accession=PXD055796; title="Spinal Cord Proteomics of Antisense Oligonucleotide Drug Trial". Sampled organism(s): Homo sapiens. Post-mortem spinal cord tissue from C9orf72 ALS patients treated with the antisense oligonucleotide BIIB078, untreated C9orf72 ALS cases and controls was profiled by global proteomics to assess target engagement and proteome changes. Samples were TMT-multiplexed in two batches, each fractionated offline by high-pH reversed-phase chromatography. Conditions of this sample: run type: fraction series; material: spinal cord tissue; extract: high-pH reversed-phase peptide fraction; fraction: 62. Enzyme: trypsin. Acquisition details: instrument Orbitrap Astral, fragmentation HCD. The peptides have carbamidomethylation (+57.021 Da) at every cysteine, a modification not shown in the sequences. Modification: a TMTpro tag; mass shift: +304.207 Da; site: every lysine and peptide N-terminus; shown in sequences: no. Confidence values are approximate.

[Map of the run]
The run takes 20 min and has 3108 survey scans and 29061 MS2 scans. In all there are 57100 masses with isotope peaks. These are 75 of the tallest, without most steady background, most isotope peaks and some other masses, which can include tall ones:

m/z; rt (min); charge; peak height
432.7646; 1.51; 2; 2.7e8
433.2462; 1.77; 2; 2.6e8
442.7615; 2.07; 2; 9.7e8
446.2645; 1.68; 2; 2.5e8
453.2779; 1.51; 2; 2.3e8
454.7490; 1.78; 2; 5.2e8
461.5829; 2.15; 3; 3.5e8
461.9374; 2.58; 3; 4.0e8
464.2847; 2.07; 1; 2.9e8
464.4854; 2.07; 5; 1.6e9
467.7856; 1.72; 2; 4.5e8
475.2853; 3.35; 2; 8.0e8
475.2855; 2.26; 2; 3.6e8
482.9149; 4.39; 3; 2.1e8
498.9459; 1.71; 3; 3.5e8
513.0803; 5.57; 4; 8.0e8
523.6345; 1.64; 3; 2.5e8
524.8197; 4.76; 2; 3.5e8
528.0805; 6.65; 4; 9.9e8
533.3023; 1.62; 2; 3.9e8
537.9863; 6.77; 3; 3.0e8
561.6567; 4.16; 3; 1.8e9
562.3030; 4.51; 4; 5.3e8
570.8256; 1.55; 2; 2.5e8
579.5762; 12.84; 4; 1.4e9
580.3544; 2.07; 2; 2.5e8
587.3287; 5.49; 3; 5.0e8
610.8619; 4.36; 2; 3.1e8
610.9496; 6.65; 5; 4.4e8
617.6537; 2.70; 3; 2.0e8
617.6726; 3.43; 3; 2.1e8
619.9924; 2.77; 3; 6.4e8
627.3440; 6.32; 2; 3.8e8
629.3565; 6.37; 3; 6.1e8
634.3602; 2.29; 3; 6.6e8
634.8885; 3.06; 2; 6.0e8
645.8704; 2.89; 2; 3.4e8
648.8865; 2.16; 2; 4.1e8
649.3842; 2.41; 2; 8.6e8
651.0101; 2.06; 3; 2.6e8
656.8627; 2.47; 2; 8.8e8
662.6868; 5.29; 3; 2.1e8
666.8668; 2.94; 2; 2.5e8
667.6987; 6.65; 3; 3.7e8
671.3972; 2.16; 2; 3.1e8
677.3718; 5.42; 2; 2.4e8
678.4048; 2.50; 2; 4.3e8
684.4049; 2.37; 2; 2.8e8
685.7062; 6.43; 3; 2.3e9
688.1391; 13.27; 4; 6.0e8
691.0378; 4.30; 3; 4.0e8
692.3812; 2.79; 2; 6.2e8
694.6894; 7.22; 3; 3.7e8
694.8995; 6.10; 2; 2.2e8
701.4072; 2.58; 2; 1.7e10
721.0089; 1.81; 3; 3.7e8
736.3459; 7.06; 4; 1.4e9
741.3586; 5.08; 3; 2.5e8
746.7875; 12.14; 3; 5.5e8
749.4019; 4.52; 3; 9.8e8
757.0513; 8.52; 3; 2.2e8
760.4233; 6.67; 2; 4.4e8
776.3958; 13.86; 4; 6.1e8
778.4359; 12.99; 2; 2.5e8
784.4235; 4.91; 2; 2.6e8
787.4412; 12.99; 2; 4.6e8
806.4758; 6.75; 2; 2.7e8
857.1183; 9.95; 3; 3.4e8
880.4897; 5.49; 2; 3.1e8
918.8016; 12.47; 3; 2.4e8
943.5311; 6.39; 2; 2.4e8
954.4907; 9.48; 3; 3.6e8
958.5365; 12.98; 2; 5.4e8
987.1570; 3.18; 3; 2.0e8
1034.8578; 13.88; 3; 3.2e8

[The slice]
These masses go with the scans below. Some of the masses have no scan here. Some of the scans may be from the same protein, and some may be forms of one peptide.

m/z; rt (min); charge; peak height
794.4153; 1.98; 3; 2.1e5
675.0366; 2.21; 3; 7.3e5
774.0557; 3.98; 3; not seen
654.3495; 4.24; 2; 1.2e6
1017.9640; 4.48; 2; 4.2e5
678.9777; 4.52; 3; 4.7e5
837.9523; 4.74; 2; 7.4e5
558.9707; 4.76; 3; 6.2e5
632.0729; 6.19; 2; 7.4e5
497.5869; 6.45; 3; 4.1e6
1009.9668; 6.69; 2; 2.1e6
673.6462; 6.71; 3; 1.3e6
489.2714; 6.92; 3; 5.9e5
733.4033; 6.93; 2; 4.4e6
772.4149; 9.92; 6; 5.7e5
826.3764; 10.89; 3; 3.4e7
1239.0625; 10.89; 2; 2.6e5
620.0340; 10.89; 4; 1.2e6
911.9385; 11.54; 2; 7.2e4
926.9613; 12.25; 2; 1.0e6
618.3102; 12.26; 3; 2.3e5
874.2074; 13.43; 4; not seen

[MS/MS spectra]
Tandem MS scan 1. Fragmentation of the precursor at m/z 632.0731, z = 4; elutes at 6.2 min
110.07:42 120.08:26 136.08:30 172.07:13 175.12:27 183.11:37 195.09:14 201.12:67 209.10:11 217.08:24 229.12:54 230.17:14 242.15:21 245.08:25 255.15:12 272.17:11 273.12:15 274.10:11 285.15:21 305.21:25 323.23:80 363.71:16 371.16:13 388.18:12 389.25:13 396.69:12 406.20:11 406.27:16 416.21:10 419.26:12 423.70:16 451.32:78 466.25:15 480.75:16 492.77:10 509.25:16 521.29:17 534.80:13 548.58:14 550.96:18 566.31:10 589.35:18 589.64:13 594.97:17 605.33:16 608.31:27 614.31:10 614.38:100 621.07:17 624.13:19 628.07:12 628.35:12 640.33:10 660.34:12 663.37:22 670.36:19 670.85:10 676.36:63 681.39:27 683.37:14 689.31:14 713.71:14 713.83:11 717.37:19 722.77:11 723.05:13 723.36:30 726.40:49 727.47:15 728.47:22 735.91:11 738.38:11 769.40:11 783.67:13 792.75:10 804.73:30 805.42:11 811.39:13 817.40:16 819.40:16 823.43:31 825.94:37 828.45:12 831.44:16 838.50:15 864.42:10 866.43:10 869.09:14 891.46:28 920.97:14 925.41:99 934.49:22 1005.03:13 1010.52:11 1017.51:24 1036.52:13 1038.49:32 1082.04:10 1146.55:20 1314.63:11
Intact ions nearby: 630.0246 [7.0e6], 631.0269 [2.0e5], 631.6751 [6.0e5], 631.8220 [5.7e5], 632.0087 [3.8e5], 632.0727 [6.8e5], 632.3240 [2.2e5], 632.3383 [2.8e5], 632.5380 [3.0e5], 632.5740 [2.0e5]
First choice: none found

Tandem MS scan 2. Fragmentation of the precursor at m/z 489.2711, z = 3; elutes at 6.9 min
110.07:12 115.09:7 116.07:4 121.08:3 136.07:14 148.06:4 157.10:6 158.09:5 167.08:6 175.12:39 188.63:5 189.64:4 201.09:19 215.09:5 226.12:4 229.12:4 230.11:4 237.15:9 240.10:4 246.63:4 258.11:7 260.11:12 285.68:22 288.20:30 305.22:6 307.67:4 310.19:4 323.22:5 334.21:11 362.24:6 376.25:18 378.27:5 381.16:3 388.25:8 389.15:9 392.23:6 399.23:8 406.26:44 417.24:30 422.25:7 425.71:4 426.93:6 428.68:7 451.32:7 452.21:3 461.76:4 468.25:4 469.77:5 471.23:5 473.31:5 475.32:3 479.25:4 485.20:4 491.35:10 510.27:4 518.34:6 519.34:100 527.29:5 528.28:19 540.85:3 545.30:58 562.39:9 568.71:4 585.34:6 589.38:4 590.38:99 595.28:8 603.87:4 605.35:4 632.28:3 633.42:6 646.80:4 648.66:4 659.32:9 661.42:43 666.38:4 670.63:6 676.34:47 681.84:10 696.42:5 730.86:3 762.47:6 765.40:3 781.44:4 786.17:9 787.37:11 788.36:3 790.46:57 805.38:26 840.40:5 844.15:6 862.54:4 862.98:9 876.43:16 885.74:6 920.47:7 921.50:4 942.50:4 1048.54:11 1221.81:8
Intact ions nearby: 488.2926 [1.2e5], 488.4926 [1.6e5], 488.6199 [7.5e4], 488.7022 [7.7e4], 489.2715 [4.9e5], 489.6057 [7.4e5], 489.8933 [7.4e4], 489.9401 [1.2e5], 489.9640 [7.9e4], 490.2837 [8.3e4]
First choice: TLAAEMQELR
Estimated confidence: high, 99%
Other candidates: none found
Source protein: Cell cycle and apoptosis regulator protein 2 (CCAR2, Q8N163)
Assignments:
ion	m/z
b2	519.34
b3	590.38
y4	545.30
b5	790.46
y5	676.34
b1	406.26
b4	661.42
y1	175.12
y2	288.20
y3	417.24
y6	805.38
y4-NH3	528.28
int. AE	201.09
y7	876.43
int. MQ	260.11
y6-H2O	787.37
a2	491.35
y5-NH3	659.32
a3	562.39
int. EMQ	389.15
int. QE	258.11
tag ion	305.22
a4	633.42
y1-NH3	158.09
y4-H2O	527.29
a1	378.27
b6	921.50
int. QE-CO	230.11
int. QE-H2O	240.10
y6-NH3	788.36

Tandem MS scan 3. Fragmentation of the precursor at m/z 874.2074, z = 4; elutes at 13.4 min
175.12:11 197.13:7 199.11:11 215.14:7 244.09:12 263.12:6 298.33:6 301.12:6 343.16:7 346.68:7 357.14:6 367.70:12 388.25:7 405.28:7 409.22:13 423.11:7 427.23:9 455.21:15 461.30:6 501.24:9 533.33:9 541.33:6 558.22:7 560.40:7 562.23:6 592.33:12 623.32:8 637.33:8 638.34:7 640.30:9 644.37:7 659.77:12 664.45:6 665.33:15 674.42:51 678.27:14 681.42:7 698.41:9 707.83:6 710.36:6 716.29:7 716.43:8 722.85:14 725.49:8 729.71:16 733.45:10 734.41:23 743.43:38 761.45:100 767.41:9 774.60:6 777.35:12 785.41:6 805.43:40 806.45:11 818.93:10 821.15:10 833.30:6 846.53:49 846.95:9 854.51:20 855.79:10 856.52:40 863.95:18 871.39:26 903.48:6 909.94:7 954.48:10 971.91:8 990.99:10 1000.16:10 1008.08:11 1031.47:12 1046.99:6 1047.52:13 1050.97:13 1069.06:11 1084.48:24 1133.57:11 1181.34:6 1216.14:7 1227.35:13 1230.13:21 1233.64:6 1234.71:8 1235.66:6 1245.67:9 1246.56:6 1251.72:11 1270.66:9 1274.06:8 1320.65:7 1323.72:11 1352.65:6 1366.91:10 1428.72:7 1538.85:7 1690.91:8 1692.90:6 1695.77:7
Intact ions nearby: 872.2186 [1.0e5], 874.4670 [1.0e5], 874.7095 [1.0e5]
First choice: GTEAAAVPEVELSDQPENTFLHPIIQIDR
Estimated confidence: fairly high, 90%
Other candidates: none found
Source protein: Thyroxine-binding globulin (SERPINA7, P05543)
Assignments:
ion	m/z
b6	805.43
b5	734.41
y7	854.51
b3	592.33
y1	175.12
y10	1251.72
y14++	846.95
y10-NH3	1234.71
b22++	1320.65
y5	644.37
y14	1692.90

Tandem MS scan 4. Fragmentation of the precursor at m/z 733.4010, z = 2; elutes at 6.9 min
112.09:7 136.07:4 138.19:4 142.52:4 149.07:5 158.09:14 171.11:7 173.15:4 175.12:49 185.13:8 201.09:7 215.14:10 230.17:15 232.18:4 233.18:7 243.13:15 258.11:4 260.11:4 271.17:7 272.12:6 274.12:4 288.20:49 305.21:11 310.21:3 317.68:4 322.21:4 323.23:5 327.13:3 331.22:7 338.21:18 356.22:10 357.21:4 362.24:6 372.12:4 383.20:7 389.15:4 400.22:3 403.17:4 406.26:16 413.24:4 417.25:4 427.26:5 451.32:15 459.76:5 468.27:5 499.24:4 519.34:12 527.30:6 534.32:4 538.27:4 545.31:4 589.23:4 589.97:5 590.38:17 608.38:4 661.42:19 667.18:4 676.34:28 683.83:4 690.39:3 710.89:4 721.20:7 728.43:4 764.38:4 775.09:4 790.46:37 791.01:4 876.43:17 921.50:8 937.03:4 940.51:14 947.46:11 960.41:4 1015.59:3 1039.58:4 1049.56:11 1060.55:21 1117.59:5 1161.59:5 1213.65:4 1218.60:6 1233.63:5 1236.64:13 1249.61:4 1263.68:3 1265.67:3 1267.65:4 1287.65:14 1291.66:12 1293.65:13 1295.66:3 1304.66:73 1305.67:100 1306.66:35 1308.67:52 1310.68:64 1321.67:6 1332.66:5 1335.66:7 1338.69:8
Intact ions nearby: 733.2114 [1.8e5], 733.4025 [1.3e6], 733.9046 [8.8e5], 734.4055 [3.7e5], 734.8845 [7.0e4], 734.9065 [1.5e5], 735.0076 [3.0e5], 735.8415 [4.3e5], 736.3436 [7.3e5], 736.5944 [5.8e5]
Same neutral mass as scan 2, at another charge and at about the same time. Recurring here: that scan's b5, b6, y1, y2, y3, y4, y5 and y7.
First choice: TLAAEMQELR
Estimated confidence: high, 99%
Other candidates: none found
Source protein: Cell cycle and apoptosis regulator protein 2 (CCAR2, Q8N163)
Assignments:
ion	m/z
y1	175.12
y2	288.20
b5	790.46
y5	676.34
y9	1060.55
b4	661.42
y7	876.43
b3	590.38
b1	406.26
y1-NH3	158.09
b2	519.34
b7	1049.56
tag ion	305.21
y8	947.46
b6	921.50
immonium R-NH3	112.09
y2-NH3	271.17
y4-H2O	527.30
int. AAE	272.12
b8-NH3	1161.59
int. EMQ	389.15
int. AAEM	403.17
y3	417.25
y4	545.31
y3-NH3	400.22

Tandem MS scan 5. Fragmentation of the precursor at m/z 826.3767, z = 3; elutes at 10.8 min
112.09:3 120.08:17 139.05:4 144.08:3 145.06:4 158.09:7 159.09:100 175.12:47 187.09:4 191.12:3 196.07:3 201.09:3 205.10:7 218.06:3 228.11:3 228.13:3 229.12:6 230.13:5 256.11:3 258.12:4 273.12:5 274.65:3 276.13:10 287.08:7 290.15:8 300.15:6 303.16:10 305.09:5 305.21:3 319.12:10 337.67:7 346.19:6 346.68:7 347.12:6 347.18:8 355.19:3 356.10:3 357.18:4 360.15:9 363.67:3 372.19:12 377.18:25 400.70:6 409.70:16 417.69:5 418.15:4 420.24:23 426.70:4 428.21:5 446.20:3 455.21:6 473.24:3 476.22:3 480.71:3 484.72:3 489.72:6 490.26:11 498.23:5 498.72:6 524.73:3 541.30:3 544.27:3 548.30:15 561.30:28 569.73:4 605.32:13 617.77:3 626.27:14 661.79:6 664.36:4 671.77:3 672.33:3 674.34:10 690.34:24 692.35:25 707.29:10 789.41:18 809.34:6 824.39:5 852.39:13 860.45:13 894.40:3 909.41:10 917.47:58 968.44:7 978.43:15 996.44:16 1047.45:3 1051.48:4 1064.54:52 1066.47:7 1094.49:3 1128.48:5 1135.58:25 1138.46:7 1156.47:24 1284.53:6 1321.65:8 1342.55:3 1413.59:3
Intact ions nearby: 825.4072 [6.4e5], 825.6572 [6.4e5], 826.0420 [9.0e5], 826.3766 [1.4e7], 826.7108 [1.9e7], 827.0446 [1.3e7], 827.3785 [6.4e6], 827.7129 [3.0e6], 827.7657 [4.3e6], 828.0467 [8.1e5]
First choice: DQGSCGSCWAFGAVEAISDR
Estimated confidence: high, 99%
Other candidates: none found
Source protein: Cathepsin B (CTSB, P07858)
Assignments:
ion	m/z
immonium W	159.09
y9	917.47
y10	1064.54
y1	175.12
y5	561.30
y11	1135.58
b4	692.35
y3	377.18
b8	1156.47
y6	690.34
b1	420.24
y7	789.41
immonium F	120.08
b7	996.44
b2	548.30
b7-H2O	978.43
b3	605.32
y8	860.45
b5	852.39
y4	490.26
b4-H2O	674.34
b6	909.41
int. CW-CO	319.12
int. AFG	276.13
y3-NH3	360.15
y12	1321.65
y2	290.15
int. FG	205.10
y1-NH3	158.09
a7	968.44
b8-H2O	1138.46
int. GSC-H2O	287.08
int. AVE	300.15
int. CW	347.12
int. VE	229.12
a8	1128.48
int. GSC	305.09
a5	824.39
y2-NH3	273.12
int. WA-CO	230.13
int. GAVE	357.18
int. CWA	418.15
a4	664.36
int. WA	258.12
int. GS	145.06
int. CG	218.06
int. GAV	228.13
b9	1342.55
immonium R-NH3	112.09
tag ion	305.21
y4-NH3	473.24
y6-H2O	672.33
y5-NH3	544.27
b10	1413.59
int. EA	201.09

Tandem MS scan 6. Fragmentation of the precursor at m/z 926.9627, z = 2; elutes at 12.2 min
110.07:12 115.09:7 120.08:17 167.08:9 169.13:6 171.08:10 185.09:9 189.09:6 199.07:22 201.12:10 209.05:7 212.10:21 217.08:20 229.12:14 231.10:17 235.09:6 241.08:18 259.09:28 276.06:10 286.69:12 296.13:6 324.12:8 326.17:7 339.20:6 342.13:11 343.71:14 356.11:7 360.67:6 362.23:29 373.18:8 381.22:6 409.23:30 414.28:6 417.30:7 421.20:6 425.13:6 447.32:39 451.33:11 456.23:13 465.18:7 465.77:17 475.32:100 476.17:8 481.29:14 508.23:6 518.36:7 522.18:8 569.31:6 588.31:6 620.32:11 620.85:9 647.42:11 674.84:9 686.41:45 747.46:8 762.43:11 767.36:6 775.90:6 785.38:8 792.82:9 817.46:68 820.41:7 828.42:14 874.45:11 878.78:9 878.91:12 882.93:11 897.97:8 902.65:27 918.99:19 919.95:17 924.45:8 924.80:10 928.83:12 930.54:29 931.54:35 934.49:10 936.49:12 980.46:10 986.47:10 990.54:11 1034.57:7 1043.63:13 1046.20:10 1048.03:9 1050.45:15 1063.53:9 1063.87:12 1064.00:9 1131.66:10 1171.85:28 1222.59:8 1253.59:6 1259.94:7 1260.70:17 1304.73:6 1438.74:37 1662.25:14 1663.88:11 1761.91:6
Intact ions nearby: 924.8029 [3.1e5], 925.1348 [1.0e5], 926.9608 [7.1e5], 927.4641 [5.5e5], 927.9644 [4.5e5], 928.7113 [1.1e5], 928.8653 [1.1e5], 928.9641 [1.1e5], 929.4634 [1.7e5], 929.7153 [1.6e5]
First choice: GIPNMLLSEEETES
Estimated confidence: high, 99%
Other candidates: none found
Source protein: Multifunctional methyltransferase subunit TRM112-like protein (TRMT112, Q9UI30)
Assignments:
ion	m/z
b2	475.32
b5	817.46
b4	686.41
a2	447.32
b6	930.54
b1	362.23
y2-H2O	217.08
b7	1043.63
int. IPNM	456.23
y4	465.18
int. PNMLL	569.31
y2	235.09

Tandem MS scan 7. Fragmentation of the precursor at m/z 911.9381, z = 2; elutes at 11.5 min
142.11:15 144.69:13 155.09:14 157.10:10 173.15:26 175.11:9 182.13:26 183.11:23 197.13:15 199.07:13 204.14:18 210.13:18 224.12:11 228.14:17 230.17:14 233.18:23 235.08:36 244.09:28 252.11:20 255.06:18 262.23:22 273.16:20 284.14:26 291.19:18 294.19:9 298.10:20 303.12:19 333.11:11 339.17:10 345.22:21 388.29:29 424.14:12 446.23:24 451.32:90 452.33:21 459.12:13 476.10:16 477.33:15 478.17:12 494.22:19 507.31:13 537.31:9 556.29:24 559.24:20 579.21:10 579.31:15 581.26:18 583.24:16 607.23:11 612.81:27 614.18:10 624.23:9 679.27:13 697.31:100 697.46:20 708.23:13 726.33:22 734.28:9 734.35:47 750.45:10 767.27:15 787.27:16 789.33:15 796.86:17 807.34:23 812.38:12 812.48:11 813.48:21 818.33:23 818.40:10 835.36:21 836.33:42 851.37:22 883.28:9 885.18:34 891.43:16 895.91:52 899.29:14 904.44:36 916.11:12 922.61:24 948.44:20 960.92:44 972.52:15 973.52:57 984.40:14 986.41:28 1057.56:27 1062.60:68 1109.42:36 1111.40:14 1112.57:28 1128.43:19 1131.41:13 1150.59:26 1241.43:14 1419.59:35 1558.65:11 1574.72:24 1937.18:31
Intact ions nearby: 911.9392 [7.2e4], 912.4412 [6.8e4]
First choice: unassigned

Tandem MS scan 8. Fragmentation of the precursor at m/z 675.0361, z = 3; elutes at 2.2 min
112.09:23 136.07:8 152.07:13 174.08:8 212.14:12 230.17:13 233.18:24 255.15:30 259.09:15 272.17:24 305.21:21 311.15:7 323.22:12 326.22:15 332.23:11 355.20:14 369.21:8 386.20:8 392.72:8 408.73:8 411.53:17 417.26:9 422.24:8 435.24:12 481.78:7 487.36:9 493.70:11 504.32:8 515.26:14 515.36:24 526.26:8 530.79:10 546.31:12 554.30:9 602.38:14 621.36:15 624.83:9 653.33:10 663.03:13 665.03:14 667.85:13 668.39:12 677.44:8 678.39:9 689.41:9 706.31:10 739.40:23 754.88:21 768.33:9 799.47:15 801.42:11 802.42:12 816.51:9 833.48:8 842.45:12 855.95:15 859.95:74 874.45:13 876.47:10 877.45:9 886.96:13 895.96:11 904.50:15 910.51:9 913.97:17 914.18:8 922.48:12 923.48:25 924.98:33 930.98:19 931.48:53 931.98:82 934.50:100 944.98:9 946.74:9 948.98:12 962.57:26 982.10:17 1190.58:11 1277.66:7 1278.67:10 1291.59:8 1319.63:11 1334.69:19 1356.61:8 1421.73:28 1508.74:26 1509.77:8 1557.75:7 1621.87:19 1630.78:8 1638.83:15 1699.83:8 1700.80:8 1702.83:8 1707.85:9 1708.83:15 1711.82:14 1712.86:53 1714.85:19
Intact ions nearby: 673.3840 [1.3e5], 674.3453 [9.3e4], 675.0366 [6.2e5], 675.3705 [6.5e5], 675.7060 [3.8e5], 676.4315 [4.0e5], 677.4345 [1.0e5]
First choice: PLSSGGEEEEKPR
Estimated confidence: high, 99%
Other candidates: none found
Source protein: Cell cycle and apoptosis regulator protein 2 (CCAR2, Q8N163)
Assignments:
ion	m/z
b12++	924.98
y2-NH3	255.15
y10	1421.73
y5	962.57
y11	1508.74
y2	272.17
b2	515.36
immonium R-NH3	112.09
y11++	754.88
tag ion	305.21
y9	1334.69
y12	1621.87
b3	602.38
y9++	667.85
y6++	546.31
y12-H2O++	802.42
b10	1319.63
b9	1190.58
b11++	876.47
y8 isotope	1278.67
b4	689.41
a2	487.36
y4++	417.26
y8	1277.66
y5++	481.78

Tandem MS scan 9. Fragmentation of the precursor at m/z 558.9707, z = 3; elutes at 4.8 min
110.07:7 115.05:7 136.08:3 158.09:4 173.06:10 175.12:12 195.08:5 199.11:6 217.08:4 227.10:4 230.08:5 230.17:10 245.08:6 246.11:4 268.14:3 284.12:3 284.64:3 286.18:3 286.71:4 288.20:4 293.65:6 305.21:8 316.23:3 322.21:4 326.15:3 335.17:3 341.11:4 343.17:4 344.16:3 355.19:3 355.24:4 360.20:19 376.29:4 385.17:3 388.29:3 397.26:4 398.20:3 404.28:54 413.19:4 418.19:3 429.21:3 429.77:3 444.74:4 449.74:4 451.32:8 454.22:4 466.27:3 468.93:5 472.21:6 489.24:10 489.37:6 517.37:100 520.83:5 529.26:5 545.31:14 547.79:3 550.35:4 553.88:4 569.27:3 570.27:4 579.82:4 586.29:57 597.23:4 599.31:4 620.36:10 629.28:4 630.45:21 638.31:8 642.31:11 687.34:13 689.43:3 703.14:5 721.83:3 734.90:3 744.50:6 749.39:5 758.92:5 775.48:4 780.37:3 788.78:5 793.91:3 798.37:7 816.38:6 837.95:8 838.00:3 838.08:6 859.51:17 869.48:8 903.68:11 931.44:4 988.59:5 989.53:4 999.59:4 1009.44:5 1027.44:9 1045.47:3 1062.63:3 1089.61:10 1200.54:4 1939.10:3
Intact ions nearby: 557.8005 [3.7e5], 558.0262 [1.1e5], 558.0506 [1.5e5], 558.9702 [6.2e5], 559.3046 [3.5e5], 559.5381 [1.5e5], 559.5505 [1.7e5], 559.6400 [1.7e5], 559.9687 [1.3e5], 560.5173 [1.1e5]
First choice: VLIGGDETPEGQR
Estimated confidence: high, 99%
Other candidates: none found
Source protein: UDP-glucose 6-dehydrogenase (UGDH, O60701)
Assignments:
ion	m/z
b2	517.37
y5	586.29
b1	404.28
b3	630.45
y3	360.20
b6	859.51
y6	687.34
y1	175.12
b8	1089.61
y4	489.24
int. GD	173.06
y10-H2O	1027.44
tag ion	305.21
parent++	837.95
y7-H2O	798.37
int. GG	115.05
int. DE	245.08
b5	744.50
int. TP	199.11
y7	816.38
a2	489.37
y4-NH3	472.21
y5++	293.65
int. GGD	230.08
int. PE	227.10
y1-NH3	158.09
y3-NH3	343.17
a1	376.29
int. DE-CO	217.08
y6-H2O++	335.17
y5-H2O++	284.64
int. TPEG	385.17
y10	1045.47
y5-NH3	569.27
int. PEG	284.12

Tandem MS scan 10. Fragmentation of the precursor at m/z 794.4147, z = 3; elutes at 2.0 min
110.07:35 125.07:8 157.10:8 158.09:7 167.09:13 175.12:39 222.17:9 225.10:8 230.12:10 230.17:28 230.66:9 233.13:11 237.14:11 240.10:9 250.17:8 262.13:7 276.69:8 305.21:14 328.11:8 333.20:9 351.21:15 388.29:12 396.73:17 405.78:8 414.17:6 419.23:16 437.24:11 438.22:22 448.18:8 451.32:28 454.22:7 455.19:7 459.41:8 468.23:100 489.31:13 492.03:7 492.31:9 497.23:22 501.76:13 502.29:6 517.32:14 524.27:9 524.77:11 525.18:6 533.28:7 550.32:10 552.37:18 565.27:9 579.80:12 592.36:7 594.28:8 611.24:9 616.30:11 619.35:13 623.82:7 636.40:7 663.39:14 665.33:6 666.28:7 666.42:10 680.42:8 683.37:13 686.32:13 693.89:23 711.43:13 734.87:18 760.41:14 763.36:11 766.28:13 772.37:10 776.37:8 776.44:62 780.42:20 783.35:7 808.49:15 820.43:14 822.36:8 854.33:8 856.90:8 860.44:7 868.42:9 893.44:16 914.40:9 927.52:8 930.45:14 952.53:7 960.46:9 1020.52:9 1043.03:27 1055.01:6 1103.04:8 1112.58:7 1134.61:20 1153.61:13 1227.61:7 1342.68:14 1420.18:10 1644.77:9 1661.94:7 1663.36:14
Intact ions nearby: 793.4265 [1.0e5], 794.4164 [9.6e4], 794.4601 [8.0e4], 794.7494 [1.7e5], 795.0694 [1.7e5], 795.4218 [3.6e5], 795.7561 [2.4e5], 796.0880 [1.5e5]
First choice: SQYHDLQAPDNQQTK
Estimated confidence: high, 99%
Other candidates: none found
Source protein: SH2 domain-containing protein 4A (SH2D4A, Q9H788)
Assignments:
ion	m/z
b5++	468.23
immonium H	110.07
y1	451.32
y7	1134.61
y2	552.37
y4	808.49
y3-NH3	663.39
tag ion	305.21
b4	820.43
b3	683.37
b7-H2O++	579.80
b6++	524.77
a2	492.31
y6-NH3	1020.52
y3	680.42
y2++	276.69
int. PDNQ	455.19
b2-H2O	502.29

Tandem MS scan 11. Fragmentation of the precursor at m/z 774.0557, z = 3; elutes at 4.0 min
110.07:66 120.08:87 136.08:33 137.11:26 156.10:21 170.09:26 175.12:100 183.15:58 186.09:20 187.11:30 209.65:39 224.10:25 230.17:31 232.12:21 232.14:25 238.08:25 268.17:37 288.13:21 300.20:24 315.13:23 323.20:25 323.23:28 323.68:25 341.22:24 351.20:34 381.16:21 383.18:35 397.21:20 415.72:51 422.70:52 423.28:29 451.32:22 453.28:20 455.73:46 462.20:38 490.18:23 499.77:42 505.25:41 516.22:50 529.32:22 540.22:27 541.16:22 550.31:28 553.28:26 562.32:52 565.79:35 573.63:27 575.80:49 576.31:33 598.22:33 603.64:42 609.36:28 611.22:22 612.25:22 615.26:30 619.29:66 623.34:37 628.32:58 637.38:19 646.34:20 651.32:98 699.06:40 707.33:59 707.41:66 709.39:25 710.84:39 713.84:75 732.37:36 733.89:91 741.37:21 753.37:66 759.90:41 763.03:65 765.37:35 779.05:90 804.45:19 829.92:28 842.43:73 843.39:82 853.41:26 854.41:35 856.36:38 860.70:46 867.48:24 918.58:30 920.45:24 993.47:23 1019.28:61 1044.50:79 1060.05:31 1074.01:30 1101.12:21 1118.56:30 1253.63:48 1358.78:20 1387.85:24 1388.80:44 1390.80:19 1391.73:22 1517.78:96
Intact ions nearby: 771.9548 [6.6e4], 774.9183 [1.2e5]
First choice: unknown

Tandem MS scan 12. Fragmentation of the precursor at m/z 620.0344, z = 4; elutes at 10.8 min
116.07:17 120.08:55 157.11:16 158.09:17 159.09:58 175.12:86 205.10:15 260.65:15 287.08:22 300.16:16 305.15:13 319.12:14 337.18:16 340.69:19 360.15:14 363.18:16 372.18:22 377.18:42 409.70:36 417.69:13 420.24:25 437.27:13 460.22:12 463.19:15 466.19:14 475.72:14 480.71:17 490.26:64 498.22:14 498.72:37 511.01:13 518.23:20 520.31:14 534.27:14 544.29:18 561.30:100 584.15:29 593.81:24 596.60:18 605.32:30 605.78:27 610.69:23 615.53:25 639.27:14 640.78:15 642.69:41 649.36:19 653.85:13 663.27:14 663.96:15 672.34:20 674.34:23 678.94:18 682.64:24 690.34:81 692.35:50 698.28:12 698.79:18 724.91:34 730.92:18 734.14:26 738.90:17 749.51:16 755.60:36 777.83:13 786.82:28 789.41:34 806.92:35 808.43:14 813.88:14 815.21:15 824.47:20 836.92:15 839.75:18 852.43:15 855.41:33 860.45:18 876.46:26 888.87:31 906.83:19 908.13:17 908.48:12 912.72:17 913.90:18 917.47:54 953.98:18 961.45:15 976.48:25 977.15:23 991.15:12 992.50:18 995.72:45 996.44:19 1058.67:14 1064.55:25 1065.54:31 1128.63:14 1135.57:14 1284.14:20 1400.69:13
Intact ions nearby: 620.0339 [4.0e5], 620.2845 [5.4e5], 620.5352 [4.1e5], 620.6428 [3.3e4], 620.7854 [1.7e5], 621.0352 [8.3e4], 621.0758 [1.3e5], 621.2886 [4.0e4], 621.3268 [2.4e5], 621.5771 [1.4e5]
Same neutral mass as scan 5, at another charge and at about the same time. Shared peaks include that scan's y4, y5, y6, y7, y8, y9, y10 and y11.
First choice: DQGSCGSCWAFGAVEAISDR
Estimated confidence: high, 99%
Other candidates: none found
Source protein: Cathepsin B (CTSB, P07858)
Assignments:
ion	m/z
y5	561.30
y1	175.12
y6	690.34
y4	490.26
immonium W	159.09
immonium F	120.08
y9	917.47
b4	692.35
y3	377.18
y7	789.41
y10 isotope	1065.54
b3	605.32
b1	420.24
y10	1064.55
parent-H2O++++	615.53
b4-H2O	674.34
b7	996.44
y8	860.45
y1-NH3	158.09
y1-H2O	157.11
int. AVE	300.16
y11	1135.57
a2	520.31
y3-NH3	360.15

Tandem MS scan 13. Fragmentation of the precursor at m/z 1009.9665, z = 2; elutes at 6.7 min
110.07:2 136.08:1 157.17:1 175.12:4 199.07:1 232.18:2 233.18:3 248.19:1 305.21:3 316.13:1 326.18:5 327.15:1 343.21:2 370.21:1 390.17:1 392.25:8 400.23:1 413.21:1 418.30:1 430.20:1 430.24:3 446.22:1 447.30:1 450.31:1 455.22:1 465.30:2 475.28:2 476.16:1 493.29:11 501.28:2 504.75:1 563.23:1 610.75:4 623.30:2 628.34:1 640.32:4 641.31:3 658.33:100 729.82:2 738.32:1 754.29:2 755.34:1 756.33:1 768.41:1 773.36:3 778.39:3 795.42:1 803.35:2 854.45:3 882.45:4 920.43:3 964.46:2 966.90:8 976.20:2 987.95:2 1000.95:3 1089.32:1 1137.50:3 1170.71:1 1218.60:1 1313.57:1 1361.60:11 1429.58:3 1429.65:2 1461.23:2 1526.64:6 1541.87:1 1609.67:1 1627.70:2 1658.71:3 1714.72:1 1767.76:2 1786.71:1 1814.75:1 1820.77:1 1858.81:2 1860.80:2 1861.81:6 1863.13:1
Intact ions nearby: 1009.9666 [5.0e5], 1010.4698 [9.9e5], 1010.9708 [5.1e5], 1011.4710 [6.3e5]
First choice: STPYECGFDPMSPAR
Estimated confidence: high, 99%
Other candidates: none found
Source protein: NADH-ubiquinone oxidoreductase chain 3 (MT-ND3, P03897)
Assignments:
ion	m/z
y6	658.33
b9	1361.60
b2	493.29
b1	392.25
y13	1526.64
y3-NH3	326.18
y1	175.12
y6-H2O	640.32
b5	882.45
y7	773.36
y12	1429.58
tag ion	305.21
parent-H2O++	1000.95
y4	430.24
b12-H2O	1658.71
y6-NH3	641.31
y8	920.43
a2	465.30
y3	343.21
y14	1627.70
b2-H2O	475.28
y7-H2O	755.34
int. PMS	316.13
y4-NH3	413.21
y14-H2O	1609.67
y7-NH3	756.33
immonium Y	136.08

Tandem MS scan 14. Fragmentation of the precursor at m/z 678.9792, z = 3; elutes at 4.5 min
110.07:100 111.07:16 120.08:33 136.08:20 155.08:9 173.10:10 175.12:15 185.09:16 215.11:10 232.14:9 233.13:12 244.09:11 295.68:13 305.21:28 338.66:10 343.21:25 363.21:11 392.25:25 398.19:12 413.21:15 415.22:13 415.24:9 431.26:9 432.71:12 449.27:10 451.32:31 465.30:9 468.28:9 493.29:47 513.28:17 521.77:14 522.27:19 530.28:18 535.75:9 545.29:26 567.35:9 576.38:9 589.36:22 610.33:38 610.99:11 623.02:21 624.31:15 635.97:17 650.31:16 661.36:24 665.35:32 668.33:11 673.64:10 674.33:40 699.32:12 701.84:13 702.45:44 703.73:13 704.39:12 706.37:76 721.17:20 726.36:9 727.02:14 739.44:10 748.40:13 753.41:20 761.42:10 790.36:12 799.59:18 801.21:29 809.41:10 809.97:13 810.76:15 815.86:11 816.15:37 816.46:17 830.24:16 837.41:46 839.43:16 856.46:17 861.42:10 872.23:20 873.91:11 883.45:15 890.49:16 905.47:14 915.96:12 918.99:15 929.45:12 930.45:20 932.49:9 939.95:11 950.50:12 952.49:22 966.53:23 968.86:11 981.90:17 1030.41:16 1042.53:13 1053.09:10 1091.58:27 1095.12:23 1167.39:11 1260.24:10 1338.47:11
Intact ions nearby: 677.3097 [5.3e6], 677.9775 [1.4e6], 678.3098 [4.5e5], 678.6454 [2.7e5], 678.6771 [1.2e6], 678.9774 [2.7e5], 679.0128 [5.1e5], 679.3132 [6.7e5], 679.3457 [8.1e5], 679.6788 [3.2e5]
Compared with scan 13, this peptide measures about 16.00 Da heavier. The peaks in common include that scan's b1, b2, y1 and y3. Shifted by that mass: that scan's y6 to 674.33.
First choice: STPYECGFDPM[+15.9949]SPAR
Estimated confidence: fairly high, 90%
Other candidates: none found
Source protein: NADH-ubiquinone oxidoreductase chain 3 (MT-ND3, P03897)
Assignments:
ion	m/z
b2	493.29
y6	674.33
y6-CH4SO	610.33
immonium F	120.08
tag ion	305.21
b1	392.25
y3	343.21
immonium Y	136.08
b4	753.41
y5-CH4SO	513.28
y1	175.12
y4-NH3	413.21
y9-CH4SO	929.45
a2	465.30

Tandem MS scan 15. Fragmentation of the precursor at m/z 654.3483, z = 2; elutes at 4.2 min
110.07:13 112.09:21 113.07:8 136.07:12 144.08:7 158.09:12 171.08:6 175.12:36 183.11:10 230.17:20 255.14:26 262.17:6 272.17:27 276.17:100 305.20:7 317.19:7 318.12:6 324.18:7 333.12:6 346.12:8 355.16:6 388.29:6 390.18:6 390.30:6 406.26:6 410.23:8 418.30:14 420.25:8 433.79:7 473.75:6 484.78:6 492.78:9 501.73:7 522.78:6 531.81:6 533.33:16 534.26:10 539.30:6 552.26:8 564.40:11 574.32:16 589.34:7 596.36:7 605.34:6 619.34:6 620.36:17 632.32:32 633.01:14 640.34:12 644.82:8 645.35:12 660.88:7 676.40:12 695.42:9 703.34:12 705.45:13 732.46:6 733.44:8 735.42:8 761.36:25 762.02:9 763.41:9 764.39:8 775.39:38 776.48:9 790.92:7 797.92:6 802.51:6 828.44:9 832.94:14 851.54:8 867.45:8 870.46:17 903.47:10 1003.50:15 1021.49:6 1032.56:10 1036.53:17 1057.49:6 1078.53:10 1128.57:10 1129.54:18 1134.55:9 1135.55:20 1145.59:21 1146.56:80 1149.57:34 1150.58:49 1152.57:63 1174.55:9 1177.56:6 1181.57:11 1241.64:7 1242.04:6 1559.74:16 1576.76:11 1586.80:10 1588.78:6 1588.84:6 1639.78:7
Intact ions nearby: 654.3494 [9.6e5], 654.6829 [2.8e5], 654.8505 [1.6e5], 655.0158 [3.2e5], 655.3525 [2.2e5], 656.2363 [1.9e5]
First choice: LEESLCPR
Estimated confidence: high, 99%
Other candidates: none found
Source protein: E3 ubiquitin-protein ligase TRIM47 (TRIM47, Q96LD4)
Assignments:
ion	m/z
y1	175.12
y5	632.32
y2	272.17
y2-NH3	255.14
y6	761.36
immonium R-NH3	112.09
b6	1036.53
b1	418.30
y1-NH3	158.09
parent-H2O++	645.35
b4	763.41
a4	735.42
a1	390.30

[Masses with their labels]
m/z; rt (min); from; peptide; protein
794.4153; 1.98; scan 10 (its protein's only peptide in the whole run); SQYHDLQAPDNQQTK; SH2D4A (rests on one peptide)
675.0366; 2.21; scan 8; PLSSGGEEEEKPR; CCAR2
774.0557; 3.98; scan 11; unknown; -
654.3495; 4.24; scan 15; LEESLCPR; TRIM47
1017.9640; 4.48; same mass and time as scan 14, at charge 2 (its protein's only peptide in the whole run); STPYECGFDPM[+15.9949]SPAR; MT-ND3 (rests on one peptide)
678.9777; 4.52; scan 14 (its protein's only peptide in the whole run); STPYECGFDPM[+15.9949]SPAR; MT-ND3 (rests on one peptide)
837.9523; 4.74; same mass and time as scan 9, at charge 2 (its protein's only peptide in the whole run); VLIGGDETPEGQR; UGDH (rests on one peptide)
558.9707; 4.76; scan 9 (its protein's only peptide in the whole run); VLIGGDETPEGQR; UGDH (rests on one peptide)
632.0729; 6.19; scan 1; unknown; -
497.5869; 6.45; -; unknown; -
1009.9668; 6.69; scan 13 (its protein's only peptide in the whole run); STPYECGFDPMSPAR; MT-ND3 (rests on one peptide)
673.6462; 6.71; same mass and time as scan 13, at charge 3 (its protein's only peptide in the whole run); STPYECGFDPMSPAR; MT-ND3 (rests on one peptide)
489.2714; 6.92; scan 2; TLAAEMQELR; CCAR2
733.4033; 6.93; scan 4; TLAAEMQELR; CCAR2
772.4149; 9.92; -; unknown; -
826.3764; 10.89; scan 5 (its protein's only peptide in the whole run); DQGSCGSCWAFGAVEAISDR; CTSB (rests on one peptide)
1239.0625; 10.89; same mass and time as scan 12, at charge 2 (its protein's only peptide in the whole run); DQGSCGSCWAFGAVEAISDR; CTSB (rests on one peptide)
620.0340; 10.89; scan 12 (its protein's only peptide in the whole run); DQGSCGSCWAFGAVEAISDR; CTSB (rests on one peptide)
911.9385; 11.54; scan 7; unknown; -
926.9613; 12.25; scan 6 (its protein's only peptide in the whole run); GIPNMLLSEEETES; TRMT112 (rests on one peptide)
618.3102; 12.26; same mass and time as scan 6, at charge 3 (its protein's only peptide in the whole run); GIPNMLLSEEETES; TRMT112 (rests on one peptide)
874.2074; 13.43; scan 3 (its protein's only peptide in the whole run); GTEAAAVPEVELSDQPENTFLHPIIQIDR; SERPINA7 (rests on one peptide)

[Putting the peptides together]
- Scans 2, 4 and 8: 2 peptides of Cell cycle and apoptosis regulator protein 2 (CCAR2, Q8N163). These scans cover residues 624-636 and 856-865 of its 923 residues.